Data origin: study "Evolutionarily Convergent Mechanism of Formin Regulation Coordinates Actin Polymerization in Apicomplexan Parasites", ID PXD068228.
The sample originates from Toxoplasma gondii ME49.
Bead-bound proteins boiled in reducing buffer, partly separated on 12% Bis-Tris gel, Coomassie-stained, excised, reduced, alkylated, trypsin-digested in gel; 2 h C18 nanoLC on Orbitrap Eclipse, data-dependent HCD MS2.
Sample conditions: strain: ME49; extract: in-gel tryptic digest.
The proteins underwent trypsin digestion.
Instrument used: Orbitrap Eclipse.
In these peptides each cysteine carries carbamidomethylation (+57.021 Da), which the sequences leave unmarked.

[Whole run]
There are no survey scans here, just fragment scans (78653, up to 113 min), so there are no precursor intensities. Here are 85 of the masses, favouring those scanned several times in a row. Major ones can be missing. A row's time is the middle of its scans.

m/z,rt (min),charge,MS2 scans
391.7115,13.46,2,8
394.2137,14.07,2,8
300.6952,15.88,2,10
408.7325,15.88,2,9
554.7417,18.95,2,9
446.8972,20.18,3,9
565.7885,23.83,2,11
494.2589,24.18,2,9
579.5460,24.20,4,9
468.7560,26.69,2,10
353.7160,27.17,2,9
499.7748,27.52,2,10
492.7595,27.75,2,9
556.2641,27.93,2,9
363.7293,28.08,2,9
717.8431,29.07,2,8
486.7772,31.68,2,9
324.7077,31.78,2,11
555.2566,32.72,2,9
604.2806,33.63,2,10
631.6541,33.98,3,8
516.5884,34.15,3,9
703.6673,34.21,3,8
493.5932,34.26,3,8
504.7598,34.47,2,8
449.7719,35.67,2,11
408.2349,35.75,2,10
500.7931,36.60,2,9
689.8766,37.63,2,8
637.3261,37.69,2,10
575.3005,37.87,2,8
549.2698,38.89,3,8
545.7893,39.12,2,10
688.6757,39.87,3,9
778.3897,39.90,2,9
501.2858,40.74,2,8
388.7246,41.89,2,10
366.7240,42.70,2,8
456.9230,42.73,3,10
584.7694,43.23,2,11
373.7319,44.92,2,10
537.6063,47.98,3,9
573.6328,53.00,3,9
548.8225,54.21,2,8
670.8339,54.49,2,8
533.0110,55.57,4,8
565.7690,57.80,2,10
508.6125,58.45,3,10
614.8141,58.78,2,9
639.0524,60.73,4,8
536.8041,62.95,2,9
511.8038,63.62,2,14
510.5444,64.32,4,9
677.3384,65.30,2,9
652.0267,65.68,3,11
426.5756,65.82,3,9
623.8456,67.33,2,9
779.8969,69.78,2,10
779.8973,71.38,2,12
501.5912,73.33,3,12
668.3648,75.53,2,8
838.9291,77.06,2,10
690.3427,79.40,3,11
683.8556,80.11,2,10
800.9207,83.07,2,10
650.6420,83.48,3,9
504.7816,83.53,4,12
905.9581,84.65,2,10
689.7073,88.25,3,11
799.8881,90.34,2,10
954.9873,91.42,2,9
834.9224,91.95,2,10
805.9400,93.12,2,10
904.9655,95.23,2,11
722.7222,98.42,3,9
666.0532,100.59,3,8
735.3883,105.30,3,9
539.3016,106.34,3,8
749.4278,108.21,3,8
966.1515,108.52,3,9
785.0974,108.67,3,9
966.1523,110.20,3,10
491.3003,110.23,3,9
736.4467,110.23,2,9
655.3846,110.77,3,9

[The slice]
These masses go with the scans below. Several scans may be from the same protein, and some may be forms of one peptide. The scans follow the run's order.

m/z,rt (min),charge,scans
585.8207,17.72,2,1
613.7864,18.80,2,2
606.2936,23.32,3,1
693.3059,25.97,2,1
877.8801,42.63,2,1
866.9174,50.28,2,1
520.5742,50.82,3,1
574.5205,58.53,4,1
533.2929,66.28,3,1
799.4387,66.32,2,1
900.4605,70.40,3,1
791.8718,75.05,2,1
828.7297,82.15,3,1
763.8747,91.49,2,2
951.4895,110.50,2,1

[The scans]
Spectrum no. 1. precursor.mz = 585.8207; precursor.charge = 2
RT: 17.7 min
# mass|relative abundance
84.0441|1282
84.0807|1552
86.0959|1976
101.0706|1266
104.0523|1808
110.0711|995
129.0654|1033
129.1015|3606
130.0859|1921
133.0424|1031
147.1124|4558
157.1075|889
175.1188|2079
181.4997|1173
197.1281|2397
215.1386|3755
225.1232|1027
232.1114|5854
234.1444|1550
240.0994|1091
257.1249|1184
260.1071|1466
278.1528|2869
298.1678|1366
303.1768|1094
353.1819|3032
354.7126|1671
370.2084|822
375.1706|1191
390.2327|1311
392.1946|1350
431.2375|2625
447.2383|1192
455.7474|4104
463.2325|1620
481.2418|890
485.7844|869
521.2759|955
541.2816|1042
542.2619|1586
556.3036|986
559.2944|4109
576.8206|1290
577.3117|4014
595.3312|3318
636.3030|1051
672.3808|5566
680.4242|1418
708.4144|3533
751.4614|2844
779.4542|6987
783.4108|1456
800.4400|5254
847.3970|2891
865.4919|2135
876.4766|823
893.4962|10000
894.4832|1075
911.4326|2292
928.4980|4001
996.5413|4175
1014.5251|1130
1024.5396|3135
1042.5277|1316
Possible identities:
#1 RPVNQLANMK (highly likely)
From: SWI2/SNF2-containing PHD finger protein (TGME49_236970, S8EW83)
Fragment matches: imm Q-NH3 84.0441 | imm K-NH3 84.0807 | imm L/I 86.0959 | imm Q 101.0706 | imm M 104.0523 | y1-H2O 129.1015 | y1-NH3 130.0859 | y1 147.1124 | internal PV 197.1281 | y2 278.1528 | b5++ 298.1678 | b6++ 354.7126 | y3-NH3 375.1706 | b7++ 390.2327 | y3 392.1946 | y4 463.2325 | y5-NH3 559.2944 | parent-H2O++ 576.8206 | parent-NH3++ 577.3117 | b5 595.3312 | a6 680.4242 | b6 708.4144 | a7 751.4614 | b7 779.4542 | b8-NH3 876.4766 | b8 893.4962 | a9 996.5413 | y9 1014.5251 | b9 1024.5396

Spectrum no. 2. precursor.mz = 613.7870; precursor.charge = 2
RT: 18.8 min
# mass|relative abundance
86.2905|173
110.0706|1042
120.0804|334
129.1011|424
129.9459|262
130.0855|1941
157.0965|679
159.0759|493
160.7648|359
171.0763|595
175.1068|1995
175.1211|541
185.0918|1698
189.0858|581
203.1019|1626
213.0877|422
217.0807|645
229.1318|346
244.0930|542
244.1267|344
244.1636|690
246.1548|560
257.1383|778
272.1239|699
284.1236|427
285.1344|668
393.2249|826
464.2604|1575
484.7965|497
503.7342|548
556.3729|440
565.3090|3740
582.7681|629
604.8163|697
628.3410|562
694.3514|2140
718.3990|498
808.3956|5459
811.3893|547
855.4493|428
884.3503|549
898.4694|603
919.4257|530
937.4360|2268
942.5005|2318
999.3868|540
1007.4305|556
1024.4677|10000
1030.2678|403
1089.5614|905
Possible identities:
#1 TTSENETAFAR (almost certain)
From: SWI2/SNF2-containing PHD finger protein (TGME49_236970, S8EW83)
Fragment matches: imm F 120.0804 | internal TS-H2O 171.0763 | a2 175.1068 | y1 175.1211 | b2-H2O 185.0918 | internal TS 189.0858 | b2 203.1019 | internal SE 217.0807 | y2-NH3 229.1318 | internal EN 244.0930 | y2 246.1548 | b3-H2O 272.1239 | y3 393.2249 | y4 464.2604 | y9-H2O++ 503.7342 | y5 565.3090 | y6 694.3514 | y7 808.3956 | y8-H2O 919.4257 | y8 937.4360 | y9-NH3 1007.4305 | y9 1024.4677

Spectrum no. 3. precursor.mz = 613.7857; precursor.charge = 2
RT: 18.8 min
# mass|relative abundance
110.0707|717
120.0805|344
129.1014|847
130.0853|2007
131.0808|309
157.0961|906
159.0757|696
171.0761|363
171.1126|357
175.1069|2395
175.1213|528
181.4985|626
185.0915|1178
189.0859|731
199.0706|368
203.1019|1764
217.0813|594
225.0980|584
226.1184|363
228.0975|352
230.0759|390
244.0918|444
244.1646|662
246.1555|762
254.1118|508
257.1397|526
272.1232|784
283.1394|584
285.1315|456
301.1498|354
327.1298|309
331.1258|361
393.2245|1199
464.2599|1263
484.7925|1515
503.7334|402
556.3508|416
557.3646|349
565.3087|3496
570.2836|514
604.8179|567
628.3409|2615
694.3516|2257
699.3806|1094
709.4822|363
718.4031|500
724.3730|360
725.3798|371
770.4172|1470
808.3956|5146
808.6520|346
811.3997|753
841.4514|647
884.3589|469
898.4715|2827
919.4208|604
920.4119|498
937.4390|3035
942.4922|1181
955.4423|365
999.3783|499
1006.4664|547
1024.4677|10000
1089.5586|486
Same precursor as scan 2 and at about the same time. Recurring here: scan 2's y2, y3, y4, y5, y6, y7, y8 and y9.
Possible identities:
#1 TTSENETAFAR (almost certain)
From: SWI2/SNF2-containing PHD finger protein (TGME49_236970, S8EW83)
Fragment matches: imm F 120.0805 | internal TS-H2O 171.0761 | a2 175.1069 | y1 175.1213 | b2-H2O 185.0915 | internal TS 189.0859 | internal SE-H2O 199.0706 | b2 203.1019 | internal SE 217.0813 | internal EN 244.0918 | y2 246.1555 | b3-H2O 272.1232 | internal SEN 331.1258 | y3 393.2245 | y4 464.2599 | y9-H2O++ 503.7334 | y5 565.3087 | y6 694.3516 | y7 808.3956 | y8-H2O 919.4208 | y8-NH3 920.4119 | y8 937.4390 | y9-H2O 1006.4664 | y9 1024.4677
Likely co-fragmented peptide: GDGVGAAAPPATSR/2 at m/z 613.81, with b3 230.0759 | y6 628.3409 | y7 699.3806 | y8 770.4172 | y9 841.4514 | y10 898.4715

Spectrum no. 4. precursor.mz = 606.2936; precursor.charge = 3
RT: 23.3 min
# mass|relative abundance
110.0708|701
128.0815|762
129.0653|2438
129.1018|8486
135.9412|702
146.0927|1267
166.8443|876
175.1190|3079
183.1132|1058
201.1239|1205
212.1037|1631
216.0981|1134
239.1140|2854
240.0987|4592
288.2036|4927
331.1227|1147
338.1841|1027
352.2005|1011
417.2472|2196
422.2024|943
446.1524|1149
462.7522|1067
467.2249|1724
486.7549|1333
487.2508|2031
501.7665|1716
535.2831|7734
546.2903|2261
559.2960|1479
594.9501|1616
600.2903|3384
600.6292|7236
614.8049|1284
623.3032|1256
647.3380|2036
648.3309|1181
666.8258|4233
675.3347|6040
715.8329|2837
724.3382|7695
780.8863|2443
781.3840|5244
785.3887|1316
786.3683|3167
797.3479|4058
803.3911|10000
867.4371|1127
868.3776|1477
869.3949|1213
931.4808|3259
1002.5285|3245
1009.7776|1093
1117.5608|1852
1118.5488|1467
Possible identities:
#1 QQIDSQDAKQEEELR (almost certain)
From: SWI2/SNF2-containing PHD finger protein (TGME49_236970, S8EW83)
Fragment matches: y1 175.1190 | internal SQ 216.0981 | b2-H2O 239.1140 | b2-NH3 240.0987 | y2 288.2036 | b3-H2O 352.2005 | y3 417.2472 | internal DSQD 446.1524 | b4-H2O 467.2249 | y8++ 501.7665 | y4 546.2903 | parent-H2O+++ 600.2903 | parent-NH3+++ 600.6292 | y10-NH3++ 614.8049 | y10++ 623.3032 | y11++ 666.8258 | y5 675.3347 | y12-NH3++ 715.8329 | y12++ 724.3382 | y13++ 780.8863 | y6-H2O 785.3887 | y6-NH3 786.3683 | b7-H2O 797.3479 | y6 803.3911 | b8-H2O 868.3776 | y7 931.4808 | y8 1002.5285 | y9 1117.5608

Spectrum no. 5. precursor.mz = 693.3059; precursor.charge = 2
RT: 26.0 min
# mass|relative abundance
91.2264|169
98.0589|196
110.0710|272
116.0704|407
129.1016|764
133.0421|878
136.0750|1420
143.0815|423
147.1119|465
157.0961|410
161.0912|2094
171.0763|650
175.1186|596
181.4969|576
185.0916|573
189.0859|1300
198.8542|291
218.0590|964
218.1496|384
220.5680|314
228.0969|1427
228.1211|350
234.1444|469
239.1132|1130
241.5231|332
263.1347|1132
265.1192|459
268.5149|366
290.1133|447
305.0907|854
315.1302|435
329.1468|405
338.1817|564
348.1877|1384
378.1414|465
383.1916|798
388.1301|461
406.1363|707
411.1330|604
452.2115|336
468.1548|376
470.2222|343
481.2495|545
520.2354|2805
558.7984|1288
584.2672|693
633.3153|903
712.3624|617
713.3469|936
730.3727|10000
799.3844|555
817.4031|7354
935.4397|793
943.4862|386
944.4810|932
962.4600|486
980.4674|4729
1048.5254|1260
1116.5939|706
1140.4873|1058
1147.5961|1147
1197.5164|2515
Possible identities:
#1 TSGCYSPLGDNSK (almost certain)
From: SWI2/SNF2-containing PHD finger protein (TGME49_236970, S8EW83)
Fragment matches: y1-H2O 129.1016 | imm C(cam) 133.0421 | imm Y 136.0750 | y1 147.1119 | internal SP-CO 157.0961 | a2 161.0912 | b2-H2O 171.0763 | internal SP 185.0916 | b2 189.0859 | internal GC 218.0590 | b3-H2O 228.0969 | y2 234.1444 | internal SGC 305.0907 | y3 348.1877 | a4 378.1414 | internal PLGD 383.1916 | b4-H2O 388.1301 | b4 406.1363 | internal CYS 411.1330 | internal SGCY 468.1548 | y5 520.2354 | internal PLGDNS 584.2672 | y6 633.3153 | y7-H2O 712.3624 | y7-NH3 713.3469 | y7 730.3727 | y8-H2O 799.3844 | y8 817.4031 | y9-H2O 962.4600 | y9 980.4674 | y10 1140.4873 | y11 1197.5164

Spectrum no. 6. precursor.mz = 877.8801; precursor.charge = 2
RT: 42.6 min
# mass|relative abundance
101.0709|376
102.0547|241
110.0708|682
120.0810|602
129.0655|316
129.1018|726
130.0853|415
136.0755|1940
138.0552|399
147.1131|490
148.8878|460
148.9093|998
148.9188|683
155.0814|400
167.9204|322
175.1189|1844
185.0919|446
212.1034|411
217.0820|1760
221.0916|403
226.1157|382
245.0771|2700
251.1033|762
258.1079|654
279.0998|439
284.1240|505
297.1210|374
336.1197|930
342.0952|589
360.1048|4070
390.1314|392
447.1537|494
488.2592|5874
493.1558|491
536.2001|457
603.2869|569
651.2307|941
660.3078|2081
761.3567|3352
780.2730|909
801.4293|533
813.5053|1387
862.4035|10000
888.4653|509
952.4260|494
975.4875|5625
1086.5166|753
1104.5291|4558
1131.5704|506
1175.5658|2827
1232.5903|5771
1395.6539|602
Possible identities:
#1 DEDYGAEITTGDGQQR (almost certain)
From: SWI2/SNF2-containing PHD finger protein (TGME49_236970, S8EW83)
Fragment matches: imm Q 101.0709 | imm E 102.0547 | internal GA 129.0655 | imm Y 136.0755 | y1 175.1189 | a2 217.0820 | internal YG 221.0916 | b2 245.0771 | internal DY-CO 251.1033 | internal GAE 258.1079 | internal DY 279.0998 | internal DYG 336.1197 | b3-H2O 342.0952 | b3 360.1048 | y4 488.2592 | y5 603.2869 | b6 651.2307 | y6 660.3078 | y7 761.3567 | b7 780.2730 | y8 862.4035 | y9 975.4875 | y10-H2O 1086.5166 | y10 1104.5291 | y11 1175.5658 | y12 1232.5903 | y13 1395.6539

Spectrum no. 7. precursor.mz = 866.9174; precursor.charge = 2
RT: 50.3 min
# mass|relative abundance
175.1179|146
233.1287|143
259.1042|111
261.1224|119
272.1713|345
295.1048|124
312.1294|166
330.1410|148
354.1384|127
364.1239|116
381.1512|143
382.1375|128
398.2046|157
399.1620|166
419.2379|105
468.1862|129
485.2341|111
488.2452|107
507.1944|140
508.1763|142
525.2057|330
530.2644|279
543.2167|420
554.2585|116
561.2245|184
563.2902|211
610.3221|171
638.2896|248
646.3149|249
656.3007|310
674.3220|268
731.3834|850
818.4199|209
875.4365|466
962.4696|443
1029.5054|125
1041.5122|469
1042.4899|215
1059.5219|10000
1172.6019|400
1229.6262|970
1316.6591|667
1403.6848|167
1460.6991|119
Possible identities:
#1 SAGGGSSGLPSGSPAGSFPR (almost certain)
From: SWI2/SNF2-containing PHD finger protein (TGME49_236970, S8EW83)
Fragment matches: y1 175.1179 | internal GGGS 259.1042 | y2 272.1713 | b5-H2O 312.1294 | b5 330.1410 | b6-H2O 399.1620 | y3 419.2379 | y11++ 530.2644 | b8-H2O 543.2167 | b8 561.2245 | y5 563.2902 | b9-H2O 656.3007 | y7 731.3834 | y8 818.4199 | y9 875.4365 | y10 962.4696 | y11-H2O 1041.5122 | y11-NH3 1042.4899 | y11 1059.5219 | y12 1172.6019 | y13 1229.6262 | y14 1316.6591 | y15 1403.6848 | y16 1460.6991

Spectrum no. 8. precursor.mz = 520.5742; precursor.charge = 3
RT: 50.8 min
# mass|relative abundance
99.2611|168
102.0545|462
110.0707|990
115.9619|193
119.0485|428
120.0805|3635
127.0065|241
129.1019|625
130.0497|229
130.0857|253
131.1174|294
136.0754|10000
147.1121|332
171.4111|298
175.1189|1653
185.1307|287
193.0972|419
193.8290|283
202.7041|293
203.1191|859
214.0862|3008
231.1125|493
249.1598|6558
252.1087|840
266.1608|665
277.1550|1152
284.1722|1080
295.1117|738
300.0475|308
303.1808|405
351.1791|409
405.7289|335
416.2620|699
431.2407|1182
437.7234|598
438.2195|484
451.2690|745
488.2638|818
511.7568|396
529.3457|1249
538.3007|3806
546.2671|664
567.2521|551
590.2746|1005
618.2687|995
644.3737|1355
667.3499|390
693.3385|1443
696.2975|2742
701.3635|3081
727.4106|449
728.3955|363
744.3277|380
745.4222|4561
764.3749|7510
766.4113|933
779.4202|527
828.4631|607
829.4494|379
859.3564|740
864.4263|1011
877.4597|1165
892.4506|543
Possible identities:
#1 HNVSEEYYSYLR (almost certain)
From: SWI2/SNF2-containing PHD finger protein (TGME49_236970, S8EW83)
Fragment matches: imm E 102.0545 | imm H 110.0707 | imm Y 136.0754 | y1 175.1189 | b2 252.1087 | b3 351.1791 | y3 451.2690 | y4 538.3007 | b5 567.2521 | b6 696.2975 | y5 701.3635 | b7 859.3564 | y6 864.4263
Likely co-fragmented peptide: FM[+15.9949]TDLLQR/2 at m/z 520.27, with b2 295.1117 | y2 303.1808 | y3 416.2620 | y4 529.3457 | y5 644.3737 | y6 745.4222

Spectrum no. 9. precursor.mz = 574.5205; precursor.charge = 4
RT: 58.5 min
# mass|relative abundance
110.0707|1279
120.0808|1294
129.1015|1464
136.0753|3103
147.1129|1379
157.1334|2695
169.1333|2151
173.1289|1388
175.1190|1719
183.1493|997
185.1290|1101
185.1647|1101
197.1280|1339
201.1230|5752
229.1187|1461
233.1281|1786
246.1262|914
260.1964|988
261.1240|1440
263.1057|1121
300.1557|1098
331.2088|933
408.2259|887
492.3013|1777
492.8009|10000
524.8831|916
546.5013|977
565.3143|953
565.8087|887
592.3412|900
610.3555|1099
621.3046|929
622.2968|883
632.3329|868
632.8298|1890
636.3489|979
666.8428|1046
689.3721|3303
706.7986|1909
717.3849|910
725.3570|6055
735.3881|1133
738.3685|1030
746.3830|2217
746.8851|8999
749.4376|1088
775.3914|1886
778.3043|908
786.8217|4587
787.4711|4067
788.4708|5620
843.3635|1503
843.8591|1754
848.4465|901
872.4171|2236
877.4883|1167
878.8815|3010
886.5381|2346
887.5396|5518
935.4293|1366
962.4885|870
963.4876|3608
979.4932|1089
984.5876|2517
Possible identities:
#1 LPGASIALCENCHFPCHGVR (highly likely)
From: SWI2/SNF2-containing PHD finger protein (TGME49_236970, S8EW83)
Fragment matches: imm H 110.0707 | imm F 120.0808 | y1 175.1190 | a2 183.1493 | y3 331.2088 | b5-H2O 408.2259 | y12+++ 524.8831 | b7-H2O 592.3412 | b7 610.3555 | y11++ 706.7986 | y6 725.3570 | y12-NH3++ 778.3043 | y12++ 786.8217 | y13++ 843.3635 | y13++ isotope 843.8591 | y7 872.4171 | y14++ 878.8815 | y15++ 935.4293

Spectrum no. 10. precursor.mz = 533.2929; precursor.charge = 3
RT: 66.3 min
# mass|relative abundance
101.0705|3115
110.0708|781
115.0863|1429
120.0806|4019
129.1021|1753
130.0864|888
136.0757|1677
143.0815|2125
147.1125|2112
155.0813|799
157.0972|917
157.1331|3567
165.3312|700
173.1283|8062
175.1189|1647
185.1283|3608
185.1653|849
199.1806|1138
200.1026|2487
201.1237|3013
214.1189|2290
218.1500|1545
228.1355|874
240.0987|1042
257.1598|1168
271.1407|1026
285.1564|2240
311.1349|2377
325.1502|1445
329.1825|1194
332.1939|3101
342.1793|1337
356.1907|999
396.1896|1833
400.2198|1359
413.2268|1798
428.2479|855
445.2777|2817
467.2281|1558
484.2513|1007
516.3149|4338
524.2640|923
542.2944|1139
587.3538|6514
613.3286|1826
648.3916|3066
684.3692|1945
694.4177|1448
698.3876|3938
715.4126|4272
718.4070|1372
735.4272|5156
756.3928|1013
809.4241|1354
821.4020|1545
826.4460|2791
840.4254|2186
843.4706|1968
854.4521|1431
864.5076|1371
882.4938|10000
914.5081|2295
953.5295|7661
Possible identities:
#1 SLQAAAAAAQQAALNAK (almost certain)
From: SWI2/SNF2-containing PHD finger protein (TGME49_236970, S8EW83)
Fragment matches: imm Q 101.0705 | y1-H2O 129.1021 | y1-NH3 130.0864 | y1 147.1125 | a2 173.1283 | b2 201.1237 | internal AAA 214.1189 | y2 218.1500 | internal QAA 271.1407 | internal AAAA 285.1564 | b3 329.1825 | y3 332.1939 | internal QAAA 342.1793 | b4 400.2198 | y4-NH3 428.2479 | y4 445.2777 | y5 516.3149 | b6 542.2944 | y6 587.3538 | b7 613.3286 | b8 684.3692 | y7-NH3 698.3876 | y7 715.4126 | y8-NH3 826.4460 | y8 843.4706 | y9 914.5081

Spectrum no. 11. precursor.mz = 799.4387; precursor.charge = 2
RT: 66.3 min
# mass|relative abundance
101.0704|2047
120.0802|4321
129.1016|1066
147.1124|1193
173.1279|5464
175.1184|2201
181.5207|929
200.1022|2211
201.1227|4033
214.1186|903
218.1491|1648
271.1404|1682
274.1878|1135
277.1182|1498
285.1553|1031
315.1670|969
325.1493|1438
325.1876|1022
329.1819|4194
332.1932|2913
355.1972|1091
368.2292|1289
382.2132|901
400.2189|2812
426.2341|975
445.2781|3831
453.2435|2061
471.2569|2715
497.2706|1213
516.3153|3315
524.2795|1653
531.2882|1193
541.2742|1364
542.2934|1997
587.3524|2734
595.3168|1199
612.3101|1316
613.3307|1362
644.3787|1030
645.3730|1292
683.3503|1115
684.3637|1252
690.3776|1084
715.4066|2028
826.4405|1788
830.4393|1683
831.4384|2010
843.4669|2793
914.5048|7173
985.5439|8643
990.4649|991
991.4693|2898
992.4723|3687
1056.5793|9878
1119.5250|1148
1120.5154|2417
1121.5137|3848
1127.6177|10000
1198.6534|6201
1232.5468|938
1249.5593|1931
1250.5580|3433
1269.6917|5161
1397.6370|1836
The same neutral mass as scan 10, at another charge and at about the same time. Recurring here: that scan's y2, y3, y4, y5, y6, y7, y8 and y9.
Possible identities:
#1 SLQAAAAAAQQAALNAK (almost certain)
From: SWI2/SNF2-containing PHD finger protein (TGME49_236970, S8EW83)
Fragment matches: imm Q 101.0704 | y1-H2O 129.1016 | y1 147.1124 | a2 173.1279 | internal QA 200.1022 | b2 201.1227 | internal AAA 214.1186 | y2 218.1491 | internal QAA 271.1404 | internal AAAA 285.1553 | y3-NH3 315.1670 | b3 329.1819 | y3 332.1932 | b4-H2O 382.2132 | b4 400.2189 | y4 445.2781 | b5-H2O 453.2435 | b5 471.2569 | y5 516.3153 | b6-H2O 524.2795 | b6 542.2934 | y6 587.3524 | b7-H2O 595.3168 | b7 613.3307 | b8 684.3637 | y7 715.4066 | y8-NH3 826.4405 | y8 843.4669 | y9 914.5048 | y10 985.5439 | y11 1056.5793 | y12 1127.6177 | y13 1198.6534 | y14 1269.6917

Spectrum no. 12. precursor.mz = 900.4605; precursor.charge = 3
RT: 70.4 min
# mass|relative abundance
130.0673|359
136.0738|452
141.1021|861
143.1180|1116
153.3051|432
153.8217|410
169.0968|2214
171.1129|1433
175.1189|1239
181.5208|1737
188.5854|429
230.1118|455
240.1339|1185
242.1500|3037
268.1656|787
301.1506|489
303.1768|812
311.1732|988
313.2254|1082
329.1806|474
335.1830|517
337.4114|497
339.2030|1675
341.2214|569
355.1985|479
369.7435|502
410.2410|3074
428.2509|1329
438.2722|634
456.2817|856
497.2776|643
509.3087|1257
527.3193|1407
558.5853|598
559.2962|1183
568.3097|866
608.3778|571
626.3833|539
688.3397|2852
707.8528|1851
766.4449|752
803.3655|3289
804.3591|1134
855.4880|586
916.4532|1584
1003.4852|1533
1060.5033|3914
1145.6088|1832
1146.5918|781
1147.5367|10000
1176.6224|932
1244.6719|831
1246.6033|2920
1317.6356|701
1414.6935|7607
Possible identities:
#1 AVAVSVVSAAASGSQPAVSGSLDEQQQR (almost certain)
From: SWI2/SNF2-containing PHD finger protein (TGME49_236970, S8EW83)
Fragment matches: internal PA-CO 141.1021 | a2 143.1180 | internal PA 169.0968 | b2 171.1129 | y1 175.1189 | internal SAA 230.1118 | b3 242.1500 | internal PAV 268.1656 | internal SAAA 301.1506 | y2 303.1768 | a4 313.2254 | internal VSAA 329.1806 | b4 341.2214 | internal PAVS 355.1985 | b5-H2O 410.2410 | b5 428.2509 | b6-H2O 509.3087 | b6 527.3193 | y4 559.2962 | b7-H2O 608.3778 | b7 626.3833 | y5 688.3397 | y13++ 707.8528 | b9-H2O 766.4449 | y6 803.3655 | b10 855.4880 | y7 916.4532 | y8 1003.4852 | y9 1060.5033 | y10 1147.5367 | y11 1246.6033 | y12 1317.6356 | y13 1414.6935

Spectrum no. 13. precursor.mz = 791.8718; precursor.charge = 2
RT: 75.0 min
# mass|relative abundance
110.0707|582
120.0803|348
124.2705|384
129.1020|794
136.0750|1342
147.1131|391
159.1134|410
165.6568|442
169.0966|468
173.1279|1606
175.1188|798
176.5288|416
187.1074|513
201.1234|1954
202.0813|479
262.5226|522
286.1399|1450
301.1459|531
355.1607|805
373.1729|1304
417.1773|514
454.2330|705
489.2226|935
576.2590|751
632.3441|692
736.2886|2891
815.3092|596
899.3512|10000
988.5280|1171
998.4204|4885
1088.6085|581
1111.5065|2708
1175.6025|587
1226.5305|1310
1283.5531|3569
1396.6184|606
Possible identities:
#1 VSLGDLVYCSGCPR (almost certain)
From: SWI2/SNF2-containing PHD finger protein (TGME49_236970, S8EW83)
Fragment matches: imm Y 136.0750 | a2 159.1134 | b2-H2O 169.0966 | internal SL-CO 173.1279 | y1 175.1188 | b2 187.1074 | internal SL 201.1234 | internal LGD 286.1399 | internal SLGD 373.1729 | b5-H2O 454.2330 | y4 489.2226 | y5 576.2590 | y6 736.2886 | y7 899.3512 | y8 998.4204 | y9 1111.5065 | y10 1226.5305 | y11 1283.5531 | y12 1396.6184

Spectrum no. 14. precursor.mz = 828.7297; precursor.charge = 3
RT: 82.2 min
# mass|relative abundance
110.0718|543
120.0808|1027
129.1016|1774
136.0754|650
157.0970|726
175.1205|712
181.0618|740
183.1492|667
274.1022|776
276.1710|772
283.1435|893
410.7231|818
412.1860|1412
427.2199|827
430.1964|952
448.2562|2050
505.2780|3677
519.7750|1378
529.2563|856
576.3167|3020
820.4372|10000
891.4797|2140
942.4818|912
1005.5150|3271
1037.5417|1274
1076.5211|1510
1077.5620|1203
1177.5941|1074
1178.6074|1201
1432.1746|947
Possible identities:
#1 GVDSAVQSGFAGACTANAPFAGPGFK (highly likely)
From: SWI2/SNF2-containing PHD finger protein (TGME49_236970, S8EW83)
Fragment matches: imm F 120.0808 | a2 129.1016 | b2 157.0970 | internal DSA 274.1022 | y2-H2O 276.1710 | y8++ 410.7231 | b5-H2O 412.1860 | b5 430.1964 | y4 448.2562 | y5 505.2780 | b6 529.2563 | y6 576.3167 | y8 820.4372 | y9 891.4797 | y10 1005.5150 | b12 1076.5211 | y12 1177.5941 | y12 isotope 1178.6074

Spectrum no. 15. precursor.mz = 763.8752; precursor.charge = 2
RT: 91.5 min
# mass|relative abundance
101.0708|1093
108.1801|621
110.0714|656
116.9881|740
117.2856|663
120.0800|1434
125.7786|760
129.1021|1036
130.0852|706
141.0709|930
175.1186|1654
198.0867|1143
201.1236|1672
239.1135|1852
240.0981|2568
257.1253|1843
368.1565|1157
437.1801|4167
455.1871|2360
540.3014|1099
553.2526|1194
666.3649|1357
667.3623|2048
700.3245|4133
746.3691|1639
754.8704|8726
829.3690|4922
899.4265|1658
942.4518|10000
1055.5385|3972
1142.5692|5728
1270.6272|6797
Possible identities:
#1 QQQSILEFFCAR (almost certain)
From: SWI2/SNF2-containing PHD finger protein (TGME49_236970, S8EW83)
Fragment matches: a1 101.0708 | imm F 120.0800 | y1 175.1186 | internal SI 201.1236 | b2-H2O 239.1135 | b2-NH3 240.0981 | b2 257.1253 | b3-NH3 368.1565 | b4-NH3 455.1871 | y4 553.2526 | y5 700.3245 | parent-H2O++ 754.8704 | y6 829.3690 | y7 942.4518 | y8 1055.5385 | y9 1142.5692 | y10 1270.6272

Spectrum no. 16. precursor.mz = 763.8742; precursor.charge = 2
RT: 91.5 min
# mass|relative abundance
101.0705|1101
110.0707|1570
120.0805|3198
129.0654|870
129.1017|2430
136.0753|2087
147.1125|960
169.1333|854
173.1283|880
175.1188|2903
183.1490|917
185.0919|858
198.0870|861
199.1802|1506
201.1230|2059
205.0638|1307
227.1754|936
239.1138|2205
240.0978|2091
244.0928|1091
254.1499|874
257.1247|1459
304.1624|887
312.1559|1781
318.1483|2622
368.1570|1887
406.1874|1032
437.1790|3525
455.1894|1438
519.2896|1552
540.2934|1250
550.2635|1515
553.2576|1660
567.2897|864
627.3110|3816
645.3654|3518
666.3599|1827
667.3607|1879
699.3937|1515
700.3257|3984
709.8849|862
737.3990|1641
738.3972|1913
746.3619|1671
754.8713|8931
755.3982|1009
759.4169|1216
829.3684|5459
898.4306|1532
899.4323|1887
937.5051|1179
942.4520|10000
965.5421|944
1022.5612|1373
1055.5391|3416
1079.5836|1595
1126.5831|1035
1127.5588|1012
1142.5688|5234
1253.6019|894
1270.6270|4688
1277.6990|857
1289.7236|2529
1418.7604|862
Same precursor as scan 15 and at about the same time. The peaks in common include that scan's y1, y4, y5, y6, y7, y8, y9 and y10.
Possible identities:
#1 QQQSILEFFCAR (almost certain)
From: SWI2/SNF2-containing PHD finger protein (TGME49_236970, S8EW83)
Fragment matches: a1 101.0705 | imm F 120.0805 | internal SI-CO 173.1283 | y1 175.1188 | internal IL-CO 199.1802 | internal SI 201.1230 | internal IL 227.1754 | b2-H2O 239.1138 | b2-NH3 240.0978 | b2 257.1247 | b3-NH3 368.1570 | y3 406.1874 | b4-NH3 455.1894 | y4 553.2576 | b5-H2O 567.2897 | y5 700.3257 | parent-H2O++ 754.8713 | y6 829.3684 | y7 942.4520 | y8 1055.5391 | y9 1142.5688 | y10-NH3 1253.6019 | y10 1270.6270

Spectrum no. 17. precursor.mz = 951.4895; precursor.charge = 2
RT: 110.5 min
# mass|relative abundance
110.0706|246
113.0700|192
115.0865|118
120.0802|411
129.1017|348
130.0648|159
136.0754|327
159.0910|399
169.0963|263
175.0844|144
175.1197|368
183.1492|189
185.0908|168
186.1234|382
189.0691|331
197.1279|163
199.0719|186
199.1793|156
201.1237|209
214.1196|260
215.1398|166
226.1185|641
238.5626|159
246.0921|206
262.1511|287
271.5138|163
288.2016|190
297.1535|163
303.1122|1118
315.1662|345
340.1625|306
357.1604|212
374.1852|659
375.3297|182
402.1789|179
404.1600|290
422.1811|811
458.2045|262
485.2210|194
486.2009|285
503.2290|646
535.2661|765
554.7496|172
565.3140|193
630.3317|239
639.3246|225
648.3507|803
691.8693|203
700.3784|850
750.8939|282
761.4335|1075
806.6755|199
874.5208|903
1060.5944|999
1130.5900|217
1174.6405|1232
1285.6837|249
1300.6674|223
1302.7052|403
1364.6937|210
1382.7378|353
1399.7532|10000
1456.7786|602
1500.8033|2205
Possible identities:
#1 GMNVTPQNWILLLCSR (almost certain)
From: SWI2/SNF2-containing PHD finger protein (TGME49_236970, S8EW83)
Fragment matches: imm W 159.0910 | y1 175.1197 | internal NV-CO 186.1234 | b2 189.0691 | internal VT 201.1237 | internal NV 214.1196 | internal PQ 226.1185 | internal MN 246.0921 | y2 262.1511 | internal NVT-H2O 297.1535 | b3 303.1122 | internal NVT 315.1662 | internal PQN 340.1625 | a4 374.1852 | b4 402.1789 | y3 422.1811 | b5-H2O 485.2210 | b5-NH3 486.2009 | b5 503.2290 | y4 535.2661 | internal PQNWI 639.3246 | y5 648.3507 | y11-NH3++ 691.8693 | y11++ 700.3784 | y6 761.4335 | y7 874.5208 | y8 1060.5944 | y9 1174.6405 | y10-NH3 1285.6837 | y10 1302.7052 | y11-NH3 1382.7378 | y11 1399.7532 | y12 1500.8033

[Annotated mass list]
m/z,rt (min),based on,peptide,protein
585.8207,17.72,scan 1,RPVNQLANMK,SWI2/SNF2-containing PHD finger protein (S8EW83)
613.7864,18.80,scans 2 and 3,TTSENETAFAR,SWI2/SNF2-containing PHD finger protein (S8EW83)
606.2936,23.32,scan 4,QQIDSQDAKQEEELR,SWI2/SNF2-containing PHD finger protein (S8EW83)
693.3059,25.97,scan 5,TSGCYSPLGDNSK,SWI2/SNF2-containing PHD finger protein (S8EW83)
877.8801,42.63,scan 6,DEDYGAEITTGDGQQR,SWI2/SNF2-containing PHD finger protein (S8EW83)
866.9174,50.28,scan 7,SAGGGSSGLPSGSPAGSFPR,SWI2/SNF2-containing PHD finger protein (S8EW83)
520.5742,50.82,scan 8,HNVSEEYYSYLR,SWI2/SNF2-containing PHD finger protein (S8EW83)
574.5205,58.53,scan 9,LPGASIALCENCHFPCHGVR,SWI2/SNF2-containing PHD finger protein (S8EW83)
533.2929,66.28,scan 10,SLQAAAAAAQQAALNAK,SWI2/SNF2-containing PHD finger protein (S8EW83)
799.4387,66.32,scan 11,SLQAAAAAAQQAALNAK,SWI2/SNF2-containing PHD finger protein (S8EW83)
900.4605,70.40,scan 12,AVAVSVVSAAASGSQPAVSGSLDEQQQR,SWI2/SNF2-containing PHD finger protein (S8EW83)
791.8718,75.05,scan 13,VSLGDLVYCSGCPR,SWI2/SNF2-containing PHD finger protein (S8EW83)
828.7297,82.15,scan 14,GVDSAVQSGFAGACTANAPFAGPGFK,SWI2/SNF2-containing PHD finger protein (S8EW83)
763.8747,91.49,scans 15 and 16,QQQSILEFFCAR,SWI2/SNF2-containing PHD finger protein (S8EW83)
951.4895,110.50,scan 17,GMNVTPQNWILLLCSR,SWI2/SNF2-containing PHD finger protein (S8EW83)

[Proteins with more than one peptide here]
- Scans 1, 2, 3, 4, 5, 6, 7, 8, 9, 10, 11, 12, 13, 14, 15, 16 and 17: 14 peptides of SWI2/SNF2-containing PHD finger protein (TGME49_236970, S8EW83). These scans cover residues 1508-1518, 1628-1641, 1701-1712, 1715-1730, 1800-1814, 1862-1906, 1914-1943, 1971-1983, 2023-2038, 2223-2242, 2387-2412 and 2502-2513 of its 2556 residues.